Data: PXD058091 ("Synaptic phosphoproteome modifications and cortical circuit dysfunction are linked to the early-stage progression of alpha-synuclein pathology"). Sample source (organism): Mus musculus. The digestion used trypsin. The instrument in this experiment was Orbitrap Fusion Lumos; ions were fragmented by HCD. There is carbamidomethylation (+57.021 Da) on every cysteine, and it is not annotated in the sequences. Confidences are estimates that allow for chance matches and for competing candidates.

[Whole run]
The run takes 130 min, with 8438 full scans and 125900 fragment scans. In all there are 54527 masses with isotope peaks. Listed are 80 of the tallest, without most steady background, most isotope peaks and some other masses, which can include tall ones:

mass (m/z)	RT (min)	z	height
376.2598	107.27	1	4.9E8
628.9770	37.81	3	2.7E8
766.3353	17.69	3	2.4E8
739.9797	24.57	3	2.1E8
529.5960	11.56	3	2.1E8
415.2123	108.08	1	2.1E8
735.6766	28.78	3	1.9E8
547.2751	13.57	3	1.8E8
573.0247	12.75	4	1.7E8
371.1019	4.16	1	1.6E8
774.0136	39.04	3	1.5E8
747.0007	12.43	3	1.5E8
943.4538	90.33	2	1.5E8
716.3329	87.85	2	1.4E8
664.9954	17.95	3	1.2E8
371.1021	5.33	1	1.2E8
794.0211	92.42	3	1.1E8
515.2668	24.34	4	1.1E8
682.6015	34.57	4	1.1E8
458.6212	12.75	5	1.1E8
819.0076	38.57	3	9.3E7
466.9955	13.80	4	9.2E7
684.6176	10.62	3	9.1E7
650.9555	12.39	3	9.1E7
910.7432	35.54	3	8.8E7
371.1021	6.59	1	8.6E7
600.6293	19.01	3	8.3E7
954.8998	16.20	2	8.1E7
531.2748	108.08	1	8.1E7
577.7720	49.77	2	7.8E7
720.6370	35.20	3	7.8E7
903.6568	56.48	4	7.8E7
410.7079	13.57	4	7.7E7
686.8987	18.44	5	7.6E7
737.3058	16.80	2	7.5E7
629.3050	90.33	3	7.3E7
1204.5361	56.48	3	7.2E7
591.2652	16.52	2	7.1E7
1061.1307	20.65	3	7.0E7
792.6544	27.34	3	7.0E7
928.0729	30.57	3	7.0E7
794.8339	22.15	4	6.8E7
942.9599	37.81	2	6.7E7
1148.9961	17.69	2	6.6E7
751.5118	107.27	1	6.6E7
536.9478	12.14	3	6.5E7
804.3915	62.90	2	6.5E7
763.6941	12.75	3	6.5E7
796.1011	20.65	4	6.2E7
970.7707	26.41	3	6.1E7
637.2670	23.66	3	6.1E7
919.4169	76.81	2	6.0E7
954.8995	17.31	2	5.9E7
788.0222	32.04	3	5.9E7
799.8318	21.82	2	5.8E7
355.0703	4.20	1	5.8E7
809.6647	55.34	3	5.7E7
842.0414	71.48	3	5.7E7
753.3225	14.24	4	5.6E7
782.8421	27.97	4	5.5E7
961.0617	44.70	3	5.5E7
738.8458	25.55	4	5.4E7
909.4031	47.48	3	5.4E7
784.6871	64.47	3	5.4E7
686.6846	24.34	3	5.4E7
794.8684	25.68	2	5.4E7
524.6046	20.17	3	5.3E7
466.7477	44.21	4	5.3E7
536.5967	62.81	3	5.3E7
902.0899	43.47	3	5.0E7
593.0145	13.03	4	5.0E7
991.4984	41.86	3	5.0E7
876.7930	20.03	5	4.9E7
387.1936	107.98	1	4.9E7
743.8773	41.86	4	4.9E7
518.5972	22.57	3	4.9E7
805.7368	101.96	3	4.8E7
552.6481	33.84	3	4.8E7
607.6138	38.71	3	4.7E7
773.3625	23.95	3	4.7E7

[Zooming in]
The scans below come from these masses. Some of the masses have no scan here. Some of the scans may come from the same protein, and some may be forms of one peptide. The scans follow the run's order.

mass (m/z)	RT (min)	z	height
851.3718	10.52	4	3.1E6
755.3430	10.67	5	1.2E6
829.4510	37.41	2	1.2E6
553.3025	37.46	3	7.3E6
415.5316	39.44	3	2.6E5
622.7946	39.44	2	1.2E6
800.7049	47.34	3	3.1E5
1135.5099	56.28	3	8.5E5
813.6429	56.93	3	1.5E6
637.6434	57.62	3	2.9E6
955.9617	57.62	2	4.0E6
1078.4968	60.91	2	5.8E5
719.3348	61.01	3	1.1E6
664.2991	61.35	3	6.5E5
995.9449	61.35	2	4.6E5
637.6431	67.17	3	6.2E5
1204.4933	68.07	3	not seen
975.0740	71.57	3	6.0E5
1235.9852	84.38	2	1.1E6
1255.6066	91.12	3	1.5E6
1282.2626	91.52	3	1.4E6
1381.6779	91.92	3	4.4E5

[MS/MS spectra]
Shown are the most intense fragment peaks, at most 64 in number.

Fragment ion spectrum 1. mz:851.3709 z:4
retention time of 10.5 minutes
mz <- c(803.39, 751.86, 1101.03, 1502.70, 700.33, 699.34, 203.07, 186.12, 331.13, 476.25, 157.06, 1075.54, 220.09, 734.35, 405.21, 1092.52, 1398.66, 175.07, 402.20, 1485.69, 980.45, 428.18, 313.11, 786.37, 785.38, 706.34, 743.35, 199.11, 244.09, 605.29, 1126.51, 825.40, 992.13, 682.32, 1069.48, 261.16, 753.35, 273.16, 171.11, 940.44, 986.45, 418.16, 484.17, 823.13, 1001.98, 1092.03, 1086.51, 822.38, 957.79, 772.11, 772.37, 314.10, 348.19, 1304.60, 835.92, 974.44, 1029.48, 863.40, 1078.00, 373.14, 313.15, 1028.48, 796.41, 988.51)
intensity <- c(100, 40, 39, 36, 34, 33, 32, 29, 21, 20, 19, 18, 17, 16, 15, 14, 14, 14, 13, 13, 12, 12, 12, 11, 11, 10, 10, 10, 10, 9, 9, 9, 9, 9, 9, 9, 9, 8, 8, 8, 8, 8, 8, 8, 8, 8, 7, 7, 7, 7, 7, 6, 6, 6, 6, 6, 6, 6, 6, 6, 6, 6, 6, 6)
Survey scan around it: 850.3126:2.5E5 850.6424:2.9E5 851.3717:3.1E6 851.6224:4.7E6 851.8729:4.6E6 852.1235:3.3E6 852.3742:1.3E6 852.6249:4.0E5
Peak annotations: 261.16 y2 | 348.19 y3 | 405.21 y4 | 476.25 y5 | 605.29 y6 | 706.34 y7 | 803.39 y8 | 402.20 y8²⁺ | 988.51 y10 | 1075.54 y11 | 1304.60 y14 | 1502.70 y16 | 751.86 y16²⁺ | 1001.98 y22²⁺ | 1101.03 y24²⁺ | 734.35 y24³⁺ | 203.07 b2 | 331.13 b3 | 418.16 b4 | 785.38 y8-H2O | 786.37 y8-NH3 | 1485.69 y16-NH3 | 743.35 y16-NH3²⁺ | 835.92 y18-NH3²⁺ | 1092.03 y24-H2O²⁺ | 1092.52 y24-NH3²⁺ | 313.11 b3-H2O | 314.10 b3-NH3 | 175.07 a2 | 171.11 int PT-CO | 186.12 int GK | 199.11 int PT | 244.09 int DQ | 273.16 int SGK | 313.15 int PTGG | 428.18 int PTGGD
Rank 1: SDQSSTEDS[+79.9663]GKPTGGNSGKPTGGDSGKPTEAGSNK
Reliability: outside chance
Also possible: SDQSST[+79.9663]EDSGKPTGGNSGKPTGGDSGKPTEAGSNK (outside chance); SDQSS[+79.9663]TEDSGKPTGGNSGKPTGGDSGKPTEAGSNK (outside chance)
The peaks do not settle the modification site.

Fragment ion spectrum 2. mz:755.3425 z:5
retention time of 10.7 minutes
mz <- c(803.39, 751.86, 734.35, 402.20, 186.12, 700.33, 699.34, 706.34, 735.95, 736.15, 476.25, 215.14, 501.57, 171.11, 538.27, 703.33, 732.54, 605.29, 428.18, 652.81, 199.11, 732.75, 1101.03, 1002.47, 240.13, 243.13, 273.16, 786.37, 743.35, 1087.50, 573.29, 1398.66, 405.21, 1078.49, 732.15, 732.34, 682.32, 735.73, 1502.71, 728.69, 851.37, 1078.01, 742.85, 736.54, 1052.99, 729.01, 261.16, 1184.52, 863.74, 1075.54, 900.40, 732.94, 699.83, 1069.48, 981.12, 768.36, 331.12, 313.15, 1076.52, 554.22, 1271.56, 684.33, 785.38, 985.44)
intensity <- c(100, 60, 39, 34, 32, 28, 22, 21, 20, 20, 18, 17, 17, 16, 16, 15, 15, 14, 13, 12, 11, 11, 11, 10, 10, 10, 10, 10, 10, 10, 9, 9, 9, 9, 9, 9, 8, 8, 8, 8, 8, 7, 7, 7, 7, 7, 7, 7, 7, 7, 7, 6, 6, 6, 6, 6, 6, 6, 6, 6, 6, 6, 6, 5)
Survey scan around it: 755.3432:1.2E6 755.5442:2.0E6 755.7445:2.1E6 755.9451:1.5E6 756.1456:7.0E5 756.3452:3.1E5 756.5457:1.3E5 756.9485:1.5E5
Peak annotations: 261.16 y2 | 405.21 y4 | 476.25 y5 | 605.29 y6 | 706.34 y7 | 803.39 y8 | 402.20 y8²⁺ | 1075.54 y11 | 538.27 y11²⁺ | 652.81 y14²⁺ | 703.33 y15²⁺ | 1502.71 y16 | 751.86 y16²⁺ | 501.57 y16³⁺ | 1101.03 y24²⁺ | 734.35 y24³⁺ | 243.13 b2 | 573.29 b5 | 1184.52 b23²⁺ | 785.38 y8-H2O | 786.37 y8-NH3 | 742.85 y16-H2O²⁺ | 743.35 y16-NH3²⁺ | 1087.50 b10-H3PO4 | 215.14 a2 | 171.11 int PT-CO | 186.12 int GK | 199.11 int PT | 273.16 int SGK | 313.15 int PTGG | 331.12 int SDQ | 428.18 int PTGGD
Rank 1: LEKSDQSS[+79.9663]TEDSGKPTGGNSGKPTGGDSGKPTEAGSNK
Reliability: outside chance
Also possible: LEKSDQS[+79.9663]STEDSGKPTGGNSGKPTGGDSGKPTEAGSNK (outside chance); LEKSDQSSTEDS[+79.9663]GKPTGGNSGKPTGGDSGKPTEAGSNK (outside chance); LEKSDQSST[+79.9663]EDSGKPTGGNSGKPTGGDSGKPTEAGSNK (outside chance)
The peaks do not settle the modification site.

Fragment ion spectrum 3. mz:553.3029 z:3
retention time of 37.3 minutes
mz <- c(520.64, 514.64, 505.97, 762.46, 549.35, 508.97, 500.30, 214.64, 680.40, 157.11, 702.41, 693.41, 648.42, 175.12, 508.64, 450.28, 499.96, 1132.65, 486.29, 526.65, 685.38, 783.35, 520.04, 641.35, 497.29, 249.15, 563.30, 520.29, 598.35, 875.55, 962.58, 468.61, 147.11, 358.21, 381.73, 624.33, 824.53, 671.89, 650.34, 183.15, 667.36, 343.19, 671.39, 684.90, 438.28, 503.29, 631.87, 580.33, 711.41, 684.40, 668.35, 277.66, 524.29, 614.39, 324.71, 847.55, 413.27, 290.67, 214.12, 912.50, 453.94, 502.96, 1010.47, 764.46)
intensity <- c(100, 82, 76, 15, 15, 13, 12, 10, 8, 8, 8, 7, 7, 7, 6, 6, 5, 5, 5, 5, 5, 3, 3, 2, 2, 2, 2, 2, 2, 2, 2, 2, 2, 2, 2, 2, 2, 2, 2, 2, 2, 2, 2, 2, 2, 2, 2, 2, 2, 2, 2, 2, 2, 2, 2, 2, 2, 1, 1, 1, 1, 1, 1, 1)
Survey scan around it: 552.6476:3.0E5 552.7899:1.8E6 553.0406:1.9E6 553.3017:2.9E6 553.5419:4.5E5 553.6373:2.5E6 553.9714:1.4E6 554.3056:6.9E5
Peak annotations: 175.12 y1 | 214.64 y3²⁺ | 783.35 y6 | 1010.47 y8 | 450.28 b4 | 549.35 b5 | 648.42 b6 | 324.71 b6²⁺ | 762.46 b7 | 381.73 b7²⁺ | 875.55 b8 | 438.28 b8²⁺ | 962.58 b9 | 157.11 y1-H2O | 497.29 y4-H3PO4 | 249.15 y4-H3PO4²⁺ | 598.35 y5-H3PO4 | 685.38 y6-H3PO4 | 343.19 y6-H3PO4²⁺ | 912.50 y8-H3PO4 | 702.41 y13-H3PO4²⁺ | 1132.65 b11-H3PO4 | 693.41 b13-H3PO4²⁺ | 847.55 a8 | 520.64 precursor-H3PO4³⁺ | 214.12 int VN
Rank 1: RPPVVVNLSTS[+79.9663]PRR
Reliability: secure

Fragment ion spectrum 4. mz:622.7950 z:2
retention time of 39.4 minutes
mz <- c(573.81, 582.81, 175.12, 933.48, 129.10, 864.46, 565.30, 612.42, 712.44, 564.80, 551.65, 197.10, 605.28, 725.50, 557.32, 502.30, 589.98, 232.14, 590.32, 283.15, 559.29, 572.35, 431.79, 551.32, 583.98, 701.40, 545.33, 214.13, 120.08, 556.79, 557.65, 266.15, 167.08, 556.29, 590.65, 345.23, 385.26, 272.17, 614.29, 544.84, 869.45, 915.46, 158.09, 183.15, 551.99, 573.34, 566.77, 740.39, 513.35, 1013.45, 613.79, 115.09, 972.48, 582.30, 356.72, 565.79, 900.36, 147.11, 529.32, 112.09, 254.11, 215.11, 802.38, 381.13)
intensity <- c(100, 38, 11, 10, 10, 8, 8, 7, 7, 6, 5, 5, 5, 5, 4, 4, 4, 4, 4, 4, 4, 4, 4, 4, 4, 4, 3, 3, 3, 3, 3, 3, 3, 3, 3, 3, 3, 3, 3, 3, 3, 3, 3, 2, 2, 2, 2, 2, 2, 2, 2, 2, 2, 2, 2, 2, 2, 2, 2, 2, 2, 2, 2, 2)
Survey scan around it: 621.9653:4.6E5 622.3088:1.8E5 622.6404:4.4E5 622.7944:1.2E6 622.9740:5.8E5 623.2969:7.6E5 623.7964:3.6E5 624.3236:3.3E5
Peak annotations: 175.12 y1 | 232.14 y2 | 345.23 y3 | 572.35 y5 | 701.40 y6 | 864.46 y7 | 214.13 b2 | 381.13 b3 | 900.36 b7 | 1013.45 b8 | 158.09 y1-NH3 | 215.11 y2-NH3 | 933.48 y8-H3PO4 | 197.10 b2-NH3 | 283.15 b3-H3PO4 | 802.38 b7-H3PO4 | 915.46 b8-H3PO4 | 972.48 b9-H3PO4 | 573.81 precursor-H3PO4²⁺ | 613.79 precursor-H2O²⁺ | 614.29 precursor-NH3²⁺ | 112.09 immonium R-NH3
Rank 1: GRS[+79.9663]YENLLGR
Reliability: secure

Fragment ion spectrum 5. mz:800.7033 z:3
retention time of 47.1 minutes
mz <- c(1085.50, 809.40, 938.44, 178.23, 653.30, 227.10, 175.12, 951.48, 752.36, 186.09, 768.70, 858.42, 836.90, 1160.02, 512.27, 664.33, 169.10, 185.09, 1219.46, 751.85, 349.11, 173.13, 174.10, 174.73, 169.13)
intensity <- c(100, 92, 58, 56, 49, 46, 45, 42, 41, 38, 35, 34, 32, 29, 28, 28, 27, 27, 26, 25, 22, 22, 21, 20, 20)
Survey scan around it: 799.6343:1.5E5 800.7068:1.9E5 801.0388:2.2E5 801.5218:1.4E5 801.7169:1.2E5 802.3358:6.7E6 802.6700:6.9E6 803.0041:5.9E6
Peak annotations: 175.12 y1 | 653.30 y5 | 752.36 y6 | 809.40 y7 | 938.44 y8 | 1085.50 y9 | 186.09 b2 | 836.90 y15-H3PO4²⁺
Rank 1: GQTTGKGPPQS[+79.9663]PVFEGVYNNSR
Reliability: favoured
Also possible: GQTT[+79.9663]GKGPPQSPVFEGVYNNSR (outside chance); GQT[+79.9663]TGKGPPQSPVFEGVYNNSR (outside chance)
The peaks do not settle the modification site.

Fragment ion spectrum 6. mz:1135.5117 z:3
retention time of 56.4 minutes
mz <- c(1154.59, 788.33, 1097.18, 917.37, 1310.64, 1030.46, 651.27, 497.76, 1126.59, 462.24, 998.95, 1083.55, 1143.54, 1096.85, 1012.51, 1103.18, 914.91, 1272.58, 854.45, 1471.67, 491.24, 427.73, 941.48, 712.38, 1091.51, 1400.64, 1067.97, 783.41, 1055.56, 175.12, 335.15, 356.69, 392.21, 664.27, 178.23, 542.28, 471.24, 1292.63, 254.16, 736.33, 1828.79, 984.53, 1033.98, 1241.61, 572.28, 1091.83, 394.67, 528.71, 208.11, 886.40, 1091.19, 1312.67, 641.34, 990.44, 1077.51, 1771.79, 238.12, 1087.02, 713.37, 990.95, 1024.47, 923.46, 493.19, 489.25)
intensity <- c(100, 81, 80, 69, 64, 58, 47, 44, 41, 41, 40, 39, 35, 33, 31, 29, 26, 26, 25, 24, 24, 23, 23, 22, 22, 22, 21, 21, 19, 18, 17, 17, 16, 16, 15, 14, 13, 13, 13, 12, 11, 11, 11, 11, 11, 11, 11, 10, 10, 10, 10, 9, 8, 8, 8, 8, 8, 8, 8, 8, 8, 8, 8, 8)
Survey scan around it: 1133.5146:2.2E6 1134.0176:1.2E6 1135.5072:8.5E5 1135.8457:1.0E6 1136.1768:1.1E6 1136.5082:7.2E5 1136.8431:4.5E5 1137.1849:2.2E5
Peak annotations: 175.12 y1 | 335.15 y2 | 491.24 y4 | 651.27 y5 | 788.33 y6 | 394.67 y6²⁺ | 917.37 y7 | 1030.46 y8 | 1143.54 y9 | 572.28 y9²⁺ | 1272.58 y10 | 1400.64 y11 | 1471.67 y12 | 1771.79 y16 | 886.40 y16²⁺ | 1828.79 y17 | 914.91 y17²⁺ | 998.95 y19²⁺ | 254.16 b2 | 641.34 b7 | 712.38 b8 | 356.69 b8²⁺ | 783.41 b9 | 392.21 b9²⁺ | 854.45 b10 | 427.73 b10²⁺ | 941.48 b11 | 471.24 b11²⁺ | 1012.51 b12 | 1083.55 b13 | 542.28 b13²⁺ | 1154.59 b14 | 990.44 y19-NH3²⁺ | 923.46 b11-H2O | 462.24 b11-H2O²⁺ | 497.76 b12-H2O²⁺ | 1310.64 b16-H3PO4 | 984.53 a12 | 1055.56 a13 | 1126.59 a14
Rank 1: RPAASSAAAASAAASS[+79.9663]PAGGGGEAQELLEHCGVCR
Reliability: secure

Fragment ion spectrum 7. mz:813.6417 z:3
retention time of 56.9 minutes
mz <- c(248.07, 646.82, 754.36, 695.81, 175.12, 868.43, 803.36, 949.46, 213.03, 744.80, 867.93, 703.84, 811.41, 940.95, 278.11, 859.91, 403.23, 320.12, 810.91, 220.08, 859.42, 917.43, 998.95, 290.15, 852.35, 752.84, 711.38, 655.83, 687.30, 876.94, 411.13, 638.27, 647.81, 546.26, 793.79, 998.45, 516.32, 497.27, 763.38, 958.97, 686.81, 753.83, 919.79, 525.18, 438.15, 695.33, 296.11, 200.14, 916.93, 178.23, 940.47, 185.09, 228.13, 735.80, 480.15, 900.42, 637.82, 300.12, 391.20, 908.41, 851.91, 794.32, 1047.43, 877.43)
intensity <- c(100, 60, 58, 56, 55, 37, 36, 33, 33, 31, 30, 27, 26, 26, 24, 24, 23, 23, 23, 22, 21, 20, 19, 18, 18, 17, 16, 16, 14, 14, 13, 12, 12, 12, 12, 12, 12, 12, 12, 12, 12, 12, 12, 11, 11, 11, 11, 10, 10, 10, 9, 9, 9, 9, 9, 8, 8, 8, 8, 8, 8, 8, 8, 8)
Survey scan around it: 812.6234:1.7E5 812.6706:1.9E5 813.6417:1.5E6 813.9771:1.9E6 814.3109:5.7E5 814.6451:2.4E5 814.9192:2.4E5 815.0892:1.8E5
Peak annotations: 175.12 y1 | 290.15 y2 | 403.23 y3 | 516.32 y4 | 793.79 y13²⁺ | 248.07 b2 | 411.13 b3 | 525.18 b4 | 638.27 b5 | 744.80 y13-H3PO4²⁺ | 852.35 y15-H3PO4²⁺ | 1047.43 y18-H3PO4²⁺ | 220.08 a2 | 391.20 int YNL | 438.15 int CYN
Rank 1: SCYNLTNPS[+79.9663]DS[+79.9663]GRGS[+79.9663]SLLDR
Reliability: outside chance
Also possible: SCYNLTNPS[+79.9663]DSGRGS[+79.9663]S[+79.9663]LLDR (outside chance); SCYNLTNPS[+79.9663]DS[+79.9663]GRGSS[+79.9663]LLDR (outside chance); SCYNLTNPSDS[+79.9663]GRGS[+79.9663]S[+79.9663]LLDR (outside chance)
The peaks do not settle the modification site.

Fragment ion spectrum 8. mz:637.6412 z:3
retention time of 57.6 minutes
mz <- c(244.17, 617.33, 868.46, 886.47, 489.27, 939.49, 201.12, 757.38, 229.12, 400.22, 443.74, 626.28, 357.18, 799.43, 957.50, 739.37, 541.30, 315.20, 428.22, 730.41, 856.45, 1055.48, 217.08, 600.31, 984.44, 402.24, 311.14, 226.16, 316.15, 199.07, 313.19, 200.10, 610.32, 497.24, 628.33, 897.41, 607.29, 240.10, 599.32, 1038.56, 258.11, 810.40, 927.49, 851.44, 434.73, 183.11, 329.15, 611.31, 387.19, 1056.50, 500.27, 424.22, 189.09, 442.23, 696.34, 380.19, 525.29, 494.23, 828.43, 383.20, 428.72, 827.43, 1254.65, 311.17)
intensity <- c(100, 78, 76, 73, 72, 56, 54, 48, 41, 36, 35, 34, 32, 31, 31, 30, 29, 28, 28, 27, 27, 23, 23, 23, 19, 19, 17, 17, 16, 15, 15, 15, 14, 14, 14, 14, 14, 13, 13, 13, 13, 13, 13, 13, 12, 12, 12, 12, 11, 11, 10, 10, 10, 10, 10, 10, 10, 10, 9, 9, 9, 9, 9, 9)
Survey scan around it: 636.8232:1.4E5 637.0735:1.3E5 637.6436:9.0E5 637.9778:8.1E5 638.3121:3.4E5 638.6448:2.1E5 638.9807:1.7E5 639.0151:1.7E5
Peak annotations: 244.17 y2 | 315.20 y3 | 402.24 y4 | 489.27 y5 | 617.33 y6 | 730.41 y7 | 897.41 y8 | 984.44 y9 | 1055.48 y10 | 229.12 b2 | 357.18 b3 | 428.22 b4 | 541.30 b5 | 628.33 b6 | 757.38 b7 | 856.45 b8 | 927.49 b9 | 226.16 y2-H2O | 599.32 y6-H2O | 799.43 y8-H3PO4 | 400.22 y8-H3PO4²⁺ | 886.47 y9-H3PO4 | 443.74 y9-H3PO4²⁺ | 957.50 y10-H3PO4 | 610.32 b6-H2O | 739.37 b7-H2O | 201.12 a2 | 189.09 int SE-CO | 199.07 int SE-H2O | 200.10 int QA | 217.08 int SE | 240.10 int EQ-H2O | 258.11 int EQ | 311.14 int EQA-H2O | 313.19 int QAL | 316.15 int SEV | 329.15 int EQA | 387.19 int SEVA | 442.23 int EQAL
Rank 1: VEQALSEVASS[+79.9663]LQSSAPK
Reliability: secure

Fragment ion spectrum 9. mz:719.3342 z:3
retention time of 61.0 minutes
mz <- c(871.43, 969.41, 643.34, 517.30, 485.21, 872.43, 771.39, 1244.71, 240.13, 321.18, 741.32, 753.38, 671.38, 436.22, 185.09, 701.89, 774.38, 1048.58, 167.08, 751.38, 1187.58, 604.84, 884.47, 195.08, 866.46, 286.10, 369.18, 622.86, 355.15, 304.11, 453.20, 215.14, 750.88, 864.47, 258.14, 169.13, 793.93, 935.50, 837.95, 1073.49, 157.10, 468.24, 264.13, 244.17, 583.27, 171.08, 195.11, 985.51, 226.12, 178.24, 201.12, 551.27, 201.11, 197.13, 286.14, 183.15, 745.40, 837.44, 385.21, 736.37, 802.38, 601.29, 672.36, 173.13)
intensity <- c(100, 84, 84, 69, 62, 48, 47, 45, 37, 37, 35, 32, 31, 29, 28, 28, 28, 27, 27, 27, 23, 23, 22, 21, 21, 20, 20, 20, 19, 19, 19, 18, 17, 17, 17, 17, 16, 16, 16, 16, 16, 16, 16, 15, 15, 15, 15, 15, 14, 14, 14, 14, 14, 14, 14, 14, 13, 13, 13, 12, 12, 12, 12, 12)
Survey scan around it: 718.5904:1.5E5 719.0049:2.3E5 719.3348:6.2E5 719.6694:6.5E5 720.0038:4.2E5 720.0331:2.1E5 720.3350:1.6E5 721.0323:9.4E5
Peak annotations: 321.18 y3 | 517.30 y5 | 741.32 y7 | 969.41 y9 | 485.21 y9²⁺ | 258.14 b2 | 601.29 b5 | 771.39 b7 | 884.47 b8 | 985.51 b9 | 1187.58 b11 | 643.34 y7-H3PO4 | 774.38 y8-H3PO4 | 871.43 y9-H3PO4 | 436.22 y9-H3PO4²⁺ | 1073.49 y11-H3PO4 | 240.13 b2-H2O | 369.18 b3-H2O | 185.09 b3-H2O²⁺ | 468.24 b4-H2O | 583.27 b5-H2O | 753.38 b7-H2O | 866.46 b8-H2O | 169.13 int PV-CO | 197.13 int PV | 215.14 int LT | 286.10 int TSD-H2O | 286.14 int DGL | 304.11 int TSD | 385.21 int VDGL
Rank 1: EKEVDGLLTSDPMGS[+79.9663]PVSSK
Reliability: secure

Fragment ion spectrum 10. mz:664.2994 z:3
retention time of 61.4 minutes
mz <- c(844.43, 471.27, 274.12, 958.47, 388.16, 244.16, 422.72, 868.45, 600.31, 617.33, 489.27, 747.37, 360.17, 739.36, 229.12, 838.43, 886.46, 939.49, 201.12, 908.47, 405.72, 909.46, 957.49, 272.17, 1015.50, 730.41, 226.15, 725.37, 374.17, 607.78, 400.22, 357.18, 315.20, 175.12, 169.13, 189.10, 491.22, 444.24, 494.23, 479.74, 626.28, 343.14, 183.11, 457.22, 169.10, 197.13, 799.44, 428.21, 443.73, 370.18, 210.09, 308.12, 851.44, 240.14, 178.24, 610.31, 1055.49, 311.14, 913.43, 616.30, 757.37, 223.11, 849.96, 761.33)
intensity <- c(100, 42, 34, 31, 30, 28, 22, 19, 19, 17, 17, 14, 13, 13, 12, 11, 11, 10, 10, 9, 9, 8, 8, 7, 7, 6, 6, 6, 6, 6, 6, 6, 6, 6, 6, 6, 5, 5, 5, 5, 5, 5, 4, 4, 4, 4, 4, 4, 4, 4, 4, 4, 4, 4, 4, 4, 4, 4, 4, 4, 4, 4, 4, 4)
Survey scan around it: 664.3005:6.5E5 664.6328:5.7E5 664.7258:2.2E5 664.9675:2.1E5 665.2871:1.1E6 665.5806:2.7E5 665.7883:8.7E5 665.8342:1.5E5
Against scan 8, the neutral mass is about 79.97 Da heavier. The peaks in common include that scan's b3, b4, y2, y3, y5, y6, y7 and y10.
Peak annotations: 244.16 y2 | 315.20 y3 | 489.27 y5 | 617.33 y6 | 730.41 y7 | 1055.49 y10 | 229.12 b2 | 357.18 b3 | 428.21 b4 | 226.15 y2-H2O | 600.31 y6-NH3 | 799.44 y8-H3PO4 | 400.22 y8-H3PO4²⁺ | 886.46 y9-H3PO4 | 443.73 y9-H3PO4²⁺ | 957.49 y10-H3PO4 | 610.31 b6-H3PO4 | 739.36 b7-H3PO4 | 838.43 b8-H3PO4 | 909.46 b9-H3PO4 | 201.12 a2
Rank 1: VEQALS[+79.9663]EVASS[+79.9663]LQSSAPK
Reliability: probable
Also possible: VEQALS[+79.9663]EVAS[+79.9663]SLQSSAPK (outside chance)
The peaks do not settle the modification site.

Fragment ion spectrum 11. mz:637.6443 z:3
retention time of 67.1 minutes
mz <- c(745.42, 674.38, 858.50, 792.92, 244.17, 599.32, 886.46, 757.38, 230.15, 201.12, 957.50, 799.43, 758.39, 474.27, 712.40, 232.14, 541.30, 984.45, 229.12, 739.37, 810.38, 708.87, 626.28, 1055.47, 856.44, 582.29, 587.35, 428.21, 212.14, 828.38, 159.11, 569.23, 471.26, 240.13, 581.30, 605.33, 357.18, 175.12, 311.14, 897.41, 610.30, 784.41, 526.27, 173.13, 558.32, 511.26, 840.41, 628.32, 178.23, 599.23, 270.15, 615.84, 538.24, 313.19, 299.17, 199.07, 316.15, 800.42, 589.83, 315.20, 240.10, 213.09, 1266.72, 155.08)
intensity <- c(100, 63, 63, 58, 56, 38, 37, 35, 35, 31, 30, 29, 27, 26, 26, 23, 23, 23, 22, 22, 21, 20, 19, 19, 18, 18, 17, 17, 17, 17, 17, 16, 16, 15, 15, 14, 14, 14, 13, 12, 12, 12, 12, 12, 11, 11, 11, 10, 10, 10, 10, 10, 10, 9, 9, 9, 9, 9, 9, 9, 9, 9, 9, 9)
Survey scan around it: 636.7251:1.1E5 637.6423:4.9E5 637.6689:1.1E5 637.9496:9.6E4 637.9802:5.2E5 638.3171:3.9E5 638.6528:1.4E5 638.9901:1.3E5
The same precursor as scan 8, but 10 min later. A modification may sit on another residue here, which would move the fragments between the two sites. Shared peaks include that scan's b6, b7, b8, y2, y3, y8, y9 and y10.
Peak annotations: 244.17 y2 | 315.20 y3 | 569.23 y5 | 810.38 y7 | 897.41 y8 | 984.45 y9 | 1055.47 y10 | 229.12 b2 | 357.18 b3 | 428.21 b4 | 541.30 b5 | 628.32 b6 | 757.38 b7 | 856.44 b8 | 471.26 y5-H3PO4 | 599.32 y6-H3PO4 | 712.40 y7-H3PO4 | 799.43 y8-H3PO4 | 886.46 y9-H3PO4 | 957.50 y10-H3PO4 | 792.92 y16-H3PO4²⁺ | 739.37 b7-H2O | 201.12 a2 | 313.19 int QAL | 316.15 int SEV
Rank 1: VEQALSEVASSLQS[+79.9663]SAPK
Reliability: favoured
Also possible: VEQALSEVASSLQSS[+79.9663]APK (outside chance)
The peaks do not settle the modification site.

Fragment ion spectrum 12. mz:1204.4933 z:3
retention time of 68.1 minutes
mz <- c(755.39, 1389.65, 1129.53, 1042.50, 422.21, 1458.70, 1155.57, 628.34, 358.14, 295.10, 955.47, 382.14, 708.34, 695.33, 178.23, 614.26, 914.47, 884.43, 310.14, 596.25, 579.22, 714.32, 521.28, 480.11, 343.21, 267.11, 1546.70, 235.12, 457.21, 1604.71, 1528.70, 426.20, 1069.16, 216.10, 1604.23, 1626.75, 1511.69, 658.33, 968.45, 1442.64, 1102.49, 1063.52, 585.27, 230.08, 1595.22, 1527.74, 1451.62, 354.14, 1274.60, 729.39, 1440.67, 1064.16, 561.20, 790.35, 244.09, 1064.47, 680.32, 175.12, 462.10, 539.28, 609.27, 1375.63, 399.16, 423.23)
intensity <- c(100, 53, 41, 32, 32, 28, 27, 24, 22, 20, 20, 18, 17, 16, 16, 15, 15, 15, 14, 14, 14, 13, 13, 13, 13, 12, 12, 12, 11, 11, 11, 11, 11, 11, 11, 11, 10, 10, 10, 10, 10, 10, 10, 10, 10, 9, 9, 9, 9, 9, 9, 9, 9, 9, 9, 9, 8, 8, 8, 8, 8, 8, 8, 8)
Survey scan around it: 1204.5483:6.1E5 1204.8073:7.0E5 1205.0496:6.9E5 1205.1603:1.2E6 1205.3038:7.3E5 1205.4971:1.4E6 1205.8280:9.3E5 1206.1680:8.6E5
Peak annotations: 422.21 y4 | 521.28 y5 | 658.33 y6 | 755.39 y7 | 884.43 y8 | 955.47 y9 | 1042.50 y10 | 1129.53 y11 | 1389.65 y13 | 695.33 y13²⁺ | 480.11 b5 | 1274.60 y12-H2O | 295.10 b4-H3PO4 | 382.14 b5-H3PO4 | 462.10 b5-H2O | 216.10 int SQ | 235.12 int PH
Rank 1: [-17.0265]-QGS[+79.9663]GSSQPM[+15.9949]EVQEGYGFGSDDPYSSAEPHVSGMK
Reliability: favoured
Also possible: [-17.0265]-QGSGS[+79.9663]SQPM[+15.9949]EVQEGYGFGSDDPYSSAEPHVSGMK (outside chance)
The peaks do not settle the modification site.

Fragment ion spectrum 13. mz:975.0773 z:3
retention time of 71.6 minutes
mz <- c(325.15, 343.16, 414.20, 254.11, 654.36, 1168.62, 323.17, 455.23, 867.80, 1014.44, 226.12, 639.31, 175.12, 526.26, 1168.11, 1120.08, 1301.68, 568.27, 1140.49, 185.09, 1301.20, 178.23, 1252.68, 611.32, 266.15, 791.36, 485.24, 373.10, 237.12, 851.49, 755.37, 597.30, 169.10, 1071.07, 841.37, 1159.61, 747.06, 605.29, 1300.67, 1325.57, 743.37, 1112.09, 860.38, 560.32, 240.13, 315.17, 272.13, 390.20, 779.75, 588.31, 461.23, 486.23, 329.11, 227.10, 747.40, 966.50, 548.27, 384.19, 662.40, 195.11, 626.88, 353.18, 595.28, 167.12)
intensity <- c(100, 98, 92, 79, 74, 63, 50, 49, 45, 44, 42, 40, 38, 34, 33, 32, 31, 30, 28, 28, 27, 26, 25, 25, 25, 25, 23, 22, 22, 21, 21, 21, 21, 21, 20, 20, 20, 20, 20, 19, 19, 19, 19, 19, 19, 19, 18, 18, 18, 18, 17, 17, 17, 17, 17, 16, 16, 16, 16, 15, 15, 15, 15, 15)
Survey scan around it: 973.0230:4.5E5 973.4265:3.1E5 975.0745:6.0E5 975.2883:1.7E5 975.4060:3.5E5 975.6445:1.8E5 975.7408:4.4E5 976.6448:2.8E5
Peak annotations: 390.20 y4 | 461.23 y5 | 548.27 y6 | 605.29 y7 | 791.36 y9 | 185.09 b2 | 272.13 b3 | 343.16 b4 | 414.20 b5 | 485.24 b6 | 315.17 y3-H2O | 860.38 y10-H3PO4 | 1014.44 y12-H3PO4 | 254.11 b3-H2O | 325.15 b4-H2O | 568.27 b7-H2O | 639.31 b8-H2O
Rank 1: [+42.0106]-AASAAATAAASAATAASAASGS[+79.9663]PGS[+79.9663]GEGSAGGEK
Reliability: outside chance
Also possible: [+42.0106]-AASAAATAAAS[+79.9663]AATAASAASGSPGS[+79.9663]GEGSAGGEK (outside chance); [+42.0106]-AASAAAT[+79.9663]AAASAATAASAASGSPGS[+79.9663]GEGSAGGEK (outside chance); [+42.0106]-AASAAATAAASAATAASAAS[+79.9663]GSPGS[+79.9663]GEGSAGGEK (outside chance)
The peaks do not settle the modification site.

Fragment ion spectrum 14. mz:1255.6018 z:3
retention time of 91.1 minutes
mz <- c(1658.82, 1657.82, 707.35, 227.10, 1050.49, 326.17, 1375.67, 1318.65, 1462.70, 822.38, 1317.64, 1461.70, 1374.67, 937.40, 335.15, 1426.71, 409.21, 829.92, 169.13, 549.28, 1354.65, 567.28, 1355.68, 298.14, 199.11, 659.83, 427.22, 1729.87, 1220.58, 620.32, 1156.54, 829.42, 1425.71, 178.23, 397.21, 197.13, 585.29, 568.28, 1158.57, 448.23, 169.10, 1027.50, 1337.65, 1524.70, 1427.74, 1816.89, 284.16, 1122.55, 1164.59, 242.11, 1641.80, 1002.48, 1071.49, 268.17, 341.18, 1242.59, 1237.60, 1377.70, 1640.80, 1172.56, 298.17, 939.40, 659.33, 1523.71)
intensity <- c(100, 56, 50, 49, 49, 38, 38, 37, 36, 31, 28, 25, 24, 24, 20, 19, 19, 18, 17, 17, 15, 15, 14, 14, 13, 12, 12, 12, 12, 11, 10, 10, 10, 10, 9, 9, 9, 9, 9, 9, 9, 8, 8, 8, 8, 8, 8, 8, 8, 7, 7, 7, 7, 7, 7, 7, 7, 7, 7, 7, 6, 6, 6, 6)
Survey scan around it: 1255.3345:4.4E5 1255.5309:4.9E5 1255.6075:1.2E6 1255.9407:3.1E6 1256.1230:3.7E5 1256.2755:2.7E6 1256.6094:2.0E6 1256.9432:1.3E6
Peak annotations: 335.15 y2 | 448.23 y3 | 549.28 y4 | 620.32 y5 | 707.35 y6 | 822.38 y7 | 937.40 y8 | 1050.49 y9 | 1220.58 y11 | 1317.64 y12 | 659.33 y12²⁺ | 1374.67 y13 | 1461.70 y14 | 1657.82 y16 | 829.42 y16²⁺ | 1658.82 y34²⁺ | 1523.71 b16 | 1640.80 y16-NH3 | 1027.50 b12-H3PO4 | 1156.54 b13-H3PO4 | 1425.71 b16-H3PO4 | 169.10 int AP | 169.13 int PV-CO | 197.13 int PV | 199.11 int PE-CO | 227.10 int PE | 242.11 int PSG | 268.17 int VAP | 284.16 int PVS | 298.14 int APE | 326.17 int PEV | 341.18 int PVSG | 397.21 int VAPE | 427.22 int PEVT | 585.29 int PEVTSA | 829.92 y16²⁺ isotope | 1318.65 y12 isotope | 1375.67 y13 isotope | 1462.70 y14 isotope | 1524.70 b16 isotope | 1641.80 y16-NH3 isotope
Rank 1: LAS[+79.9663]PSGSTSSGLEVVAPEVTSAPVSGPGILDDSATICR
Reliability: uncertain
Also possible: LASPS[+79.9663]GSTSSGLEVVAPEVTSAPVSGPGILDDSATICR (outside chance); LASPSGS[+79.9663]TSSGLEVVAPEVTSAPVSGPGILDDSATICR (outside chance); LASPSGSTS[+79.9663]SGLEVVAPEVTSAPVSGPGILDDSATICR (outside chance)
The peaks do not settle the modification site.

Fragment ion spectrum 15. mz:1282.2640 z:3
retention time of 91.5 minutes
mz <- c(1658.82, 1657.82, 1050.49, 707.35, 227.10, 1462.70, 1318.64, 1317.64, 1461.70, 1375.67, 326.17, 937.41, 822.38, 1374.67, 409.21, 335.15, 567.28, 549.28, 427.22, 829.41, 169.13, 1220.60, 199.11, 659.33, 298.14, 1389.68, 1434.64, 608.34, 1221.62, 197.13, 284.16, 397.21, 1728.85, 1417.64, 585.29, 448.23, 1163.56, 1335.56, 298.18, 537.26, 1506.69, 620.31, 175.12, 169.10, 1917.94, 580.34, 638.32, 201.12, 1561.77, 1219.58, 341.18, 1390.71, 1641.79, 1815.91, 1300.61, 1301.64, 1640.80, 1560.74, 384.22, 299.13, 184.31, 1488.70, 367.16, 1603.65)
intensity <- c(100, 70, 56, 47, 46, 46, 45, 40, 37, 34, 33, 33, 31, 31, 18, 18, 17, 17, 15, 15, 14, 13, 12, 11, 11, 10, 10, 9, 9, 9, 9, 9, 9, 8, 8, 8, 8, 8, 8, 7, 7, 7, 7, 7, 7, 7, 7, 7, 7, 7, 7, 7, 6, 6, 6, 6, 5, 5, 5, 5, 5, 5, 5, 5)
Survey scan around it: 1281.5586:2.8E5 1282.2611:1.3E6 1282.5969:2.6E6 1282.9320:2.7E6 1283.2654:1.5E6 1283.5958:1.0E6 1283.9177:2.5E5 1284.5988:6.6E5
Peak annotations: 175.12 y1 | 335.15 y2 | 448.23 y3 | 549.28 y4 | 620.31 y5 | 707.35 y6 | 822.38 y7 | 937.41 y8 | 1050.49 y9 | 1163.56 y10 | 1220.60 y11 | 1317.64 y12 | 659.33 y12²⁺ | 1374.67 y13 | 1461.70 y14 | 1657.82 y16 | 829.41 y16²⁺ | 1728.85 y17 | 1815.91 y18 | 1603.65 b16 | 1300.61 y12-NH3 | 1640.80 y16-NH3 | 1434.64 b15-H3PO4 | 169.10 int AP | 169.13 int PV-CO | 197.13 int PV | 199.11 int PE-CO | 201.12 int VT | 227.10 int PE | 284.16 int PVS | 298.14 int APE | 299.13 int SGPG | 326.17 int PEV | 341.18 int PVSG | 397.21 int VAPE | 427.22 int PEVT | 585.29 int PEVTSA | 1318.64 y12 isotope | 1375.67 y13 isotope | 1462.70 y14 isotope | 1641.79 y16-NH3 isotope | 1658.82 y16 isotope
Rank 1: LAS[+79.9663]PSGSTSS[+79.9663]GLEVVAPEVTSAPVSGPGILDDSATICR
Reliability: outside chance
Also possible: LAS[+79.9663]PSGS[+79.9663]TSSGLEVVAPEVTSAPVSGPGILDDSATICR (outside chance); LAS[+79.9663]PSGSTS[+79.9663]SGLEVVAPEVTSAPVSGPGILDDSATICR (outside chance); LAS[+79.9663]PS[+79.9663]GSTSSGLEVVAPEVTSAPVSGPGILDDSATICR (outside chance)
The peaks do not settle the modification site.

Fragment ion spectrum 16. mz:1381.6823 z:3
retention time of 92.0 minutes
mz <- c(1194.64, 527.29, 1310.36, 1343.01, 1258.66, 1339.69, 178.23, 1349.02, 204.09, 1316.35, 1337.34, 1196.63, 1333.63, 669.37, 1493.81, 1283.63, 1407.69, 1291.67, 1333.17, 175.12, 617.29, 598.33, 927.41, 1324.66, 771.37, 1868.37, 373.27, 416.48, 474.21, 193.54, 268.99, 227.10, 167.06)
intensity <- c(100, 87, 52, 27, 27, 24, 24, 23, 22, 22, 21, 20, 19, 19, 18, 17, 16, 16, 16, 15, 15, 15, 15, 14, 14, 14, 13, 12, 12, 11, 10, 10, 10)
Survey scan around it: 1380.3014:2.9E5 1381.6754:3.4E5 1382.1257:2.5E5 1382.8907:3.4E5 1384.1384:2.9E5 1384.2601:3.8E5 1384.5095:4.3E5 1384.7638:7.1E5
Peak annotations: 175.12 y1 | 527.29 y5 | 598.33 y6 | 669.37 y7 | 1194.64 y12 | 1493.81 y14 | 927.41 b8
Rank 1: SS[+79.9663]PPRPQPPPPLLGTVSSPSSS[+79.9663]PTHLWPSEVIAAPPSAR selected as M+1
Reliability: outside chance
Also possible: SS[+79.9663]PPRPQPPPPLLGTVSS[+79.9663]PSSSPTHLWPSEVIAAPPSAR selected as M+1 (outside chance)
The peaks do not settle the modification site.

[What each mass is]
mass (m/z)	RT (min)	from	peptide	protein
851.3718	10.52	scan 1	SDQSSTEDS[+79.9663]GKPTGGNSGKPTGGDSGKPTEAGSNK (site uncertain)	Tgoln1
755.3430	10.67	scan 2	LEKSDQSS[+79.9663]TEDSGKPTGGNSGKPTGGDSGKPTEAGSNK (site uncertain)	Tgoln1
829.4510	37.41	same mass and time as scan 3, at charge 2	RPPVVVNLSTS[+79.9663]PRR	Ajm1
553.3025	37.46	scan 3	RPPVVVNLSTS[+79.9663]PRR	Ajm1
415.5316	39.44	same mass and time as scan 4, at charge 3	GRS[+79.9663]YENLLGR	Ajm1
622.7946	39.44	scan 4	GRS[+79.9663]YENLLGR	Ajm1
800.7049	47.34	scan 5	GQTTGKGPPQS[+79.9663]PVFEGVYNNSR (site uncertain)	Atxn2l
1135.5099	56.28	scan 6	RPAASSAAAASAAASS[+79.9663]PAGGGGEAQELLEHCGVCR	Trim28
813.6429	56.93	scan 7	SCYNLTNPS[+79.9663]DS[+79.9663]GRGS[+79.9663]SLLDR (site uncertain)	Ttc7b
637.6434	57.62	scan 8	VEQALSEVASS[+79.9663]LQSSAPK	Ttc7b
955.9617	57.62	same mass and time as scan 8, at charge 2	VEQALSEVASS[+79.9663]LQSSAPK	Ttc7b
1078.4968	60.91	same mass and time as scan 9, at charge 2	EKEVDGLLTSDPMGS[+79.9663]PVSSK	Atxn2l
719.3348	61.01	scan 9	EKEVDGLLTSDPMGS[+79.9663]PVSSK	Atxn2l
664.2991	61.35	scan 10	VEQALS[+79.9663]EVASS[+79.9663]LQSSAPK (site uncertain)	Ttc7b
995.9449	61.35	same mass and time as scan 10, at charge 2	VEQALS[+79.9663]EVASS[+79.9663]LQSSAPK (site uncertain)	Ttc7b
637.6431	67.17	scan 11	VEQALSEVASSLQS[+79.9663]SAPK (site uncertain)	Ttc7b
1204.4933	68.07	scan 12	[-17.0265]-QGS[+79.9663]GSSQPM[+15.9949]EVQEGYGFGSDDPYSSAEPHVSGMK (site uncertain)	Trim28
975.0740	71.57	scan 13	[+42.0106]-AASAAATAAASAATAASAASGS[+79.9663]PGS[+79.9663]GEGSAGGEK (only a guess)	Trim28, if the peptide is right
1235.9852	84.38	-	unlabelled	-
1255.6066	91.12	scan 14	LAS[+79.9663]PSGSTSSGLEVVAPEVTSAPVSGPGILDDSATICR (only a guess)	Trim28, if the peptide is right
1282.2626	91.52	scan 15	LAS[+79.9663]PSGSTSS[+79.9663]GLEVVAPEVTSAPVSGPGILDDSATICR (only a guess)	Trim28, if the peptide is right
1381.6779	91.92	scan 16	SS[+79.9663]PPRPQPPPPLLGTVSSPSSS[+79.9663]PTHLWPSEVIAAPPSAR selected as M+1 (only a guess)	Fam117b, if the peptide is right

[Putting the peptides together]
- Scans 1 and 2: 2 peptides of Trans-Golgi network integral membrane protein 1 (Tgoln1, Q62313). These scans cover residues 123-160 of its 353 residues.
- Scans 3 and 4: 2 peptides of Apical junction component 1 homolog (Ajm1, A2AJA9). These scans cover residues 466-475 and 489-502 of its 974 residues.
- Scans 5 and 9: 2 peptides of Ataxin-2-like protein (Atxn2l, Q7TQH0). These scans cover residues 99-120 and 583-602 of its 1049 residues.
- Scans 6 and 12: 2 peptides of Transcription intermediary factor 1-beta (Trim28, Q62318). These scans cover residues 36-70 and 436-469 of its 834 residues. Scans 13, 14 and 15 may belong here too.
- Scans 7, 8, 10 and 11: 2 peptides of Tetratricopeptide repeat protein 7B (Ttc7b, E9Q6P5). These scans cover residues 615-634 and 668-685 of its 843 residues.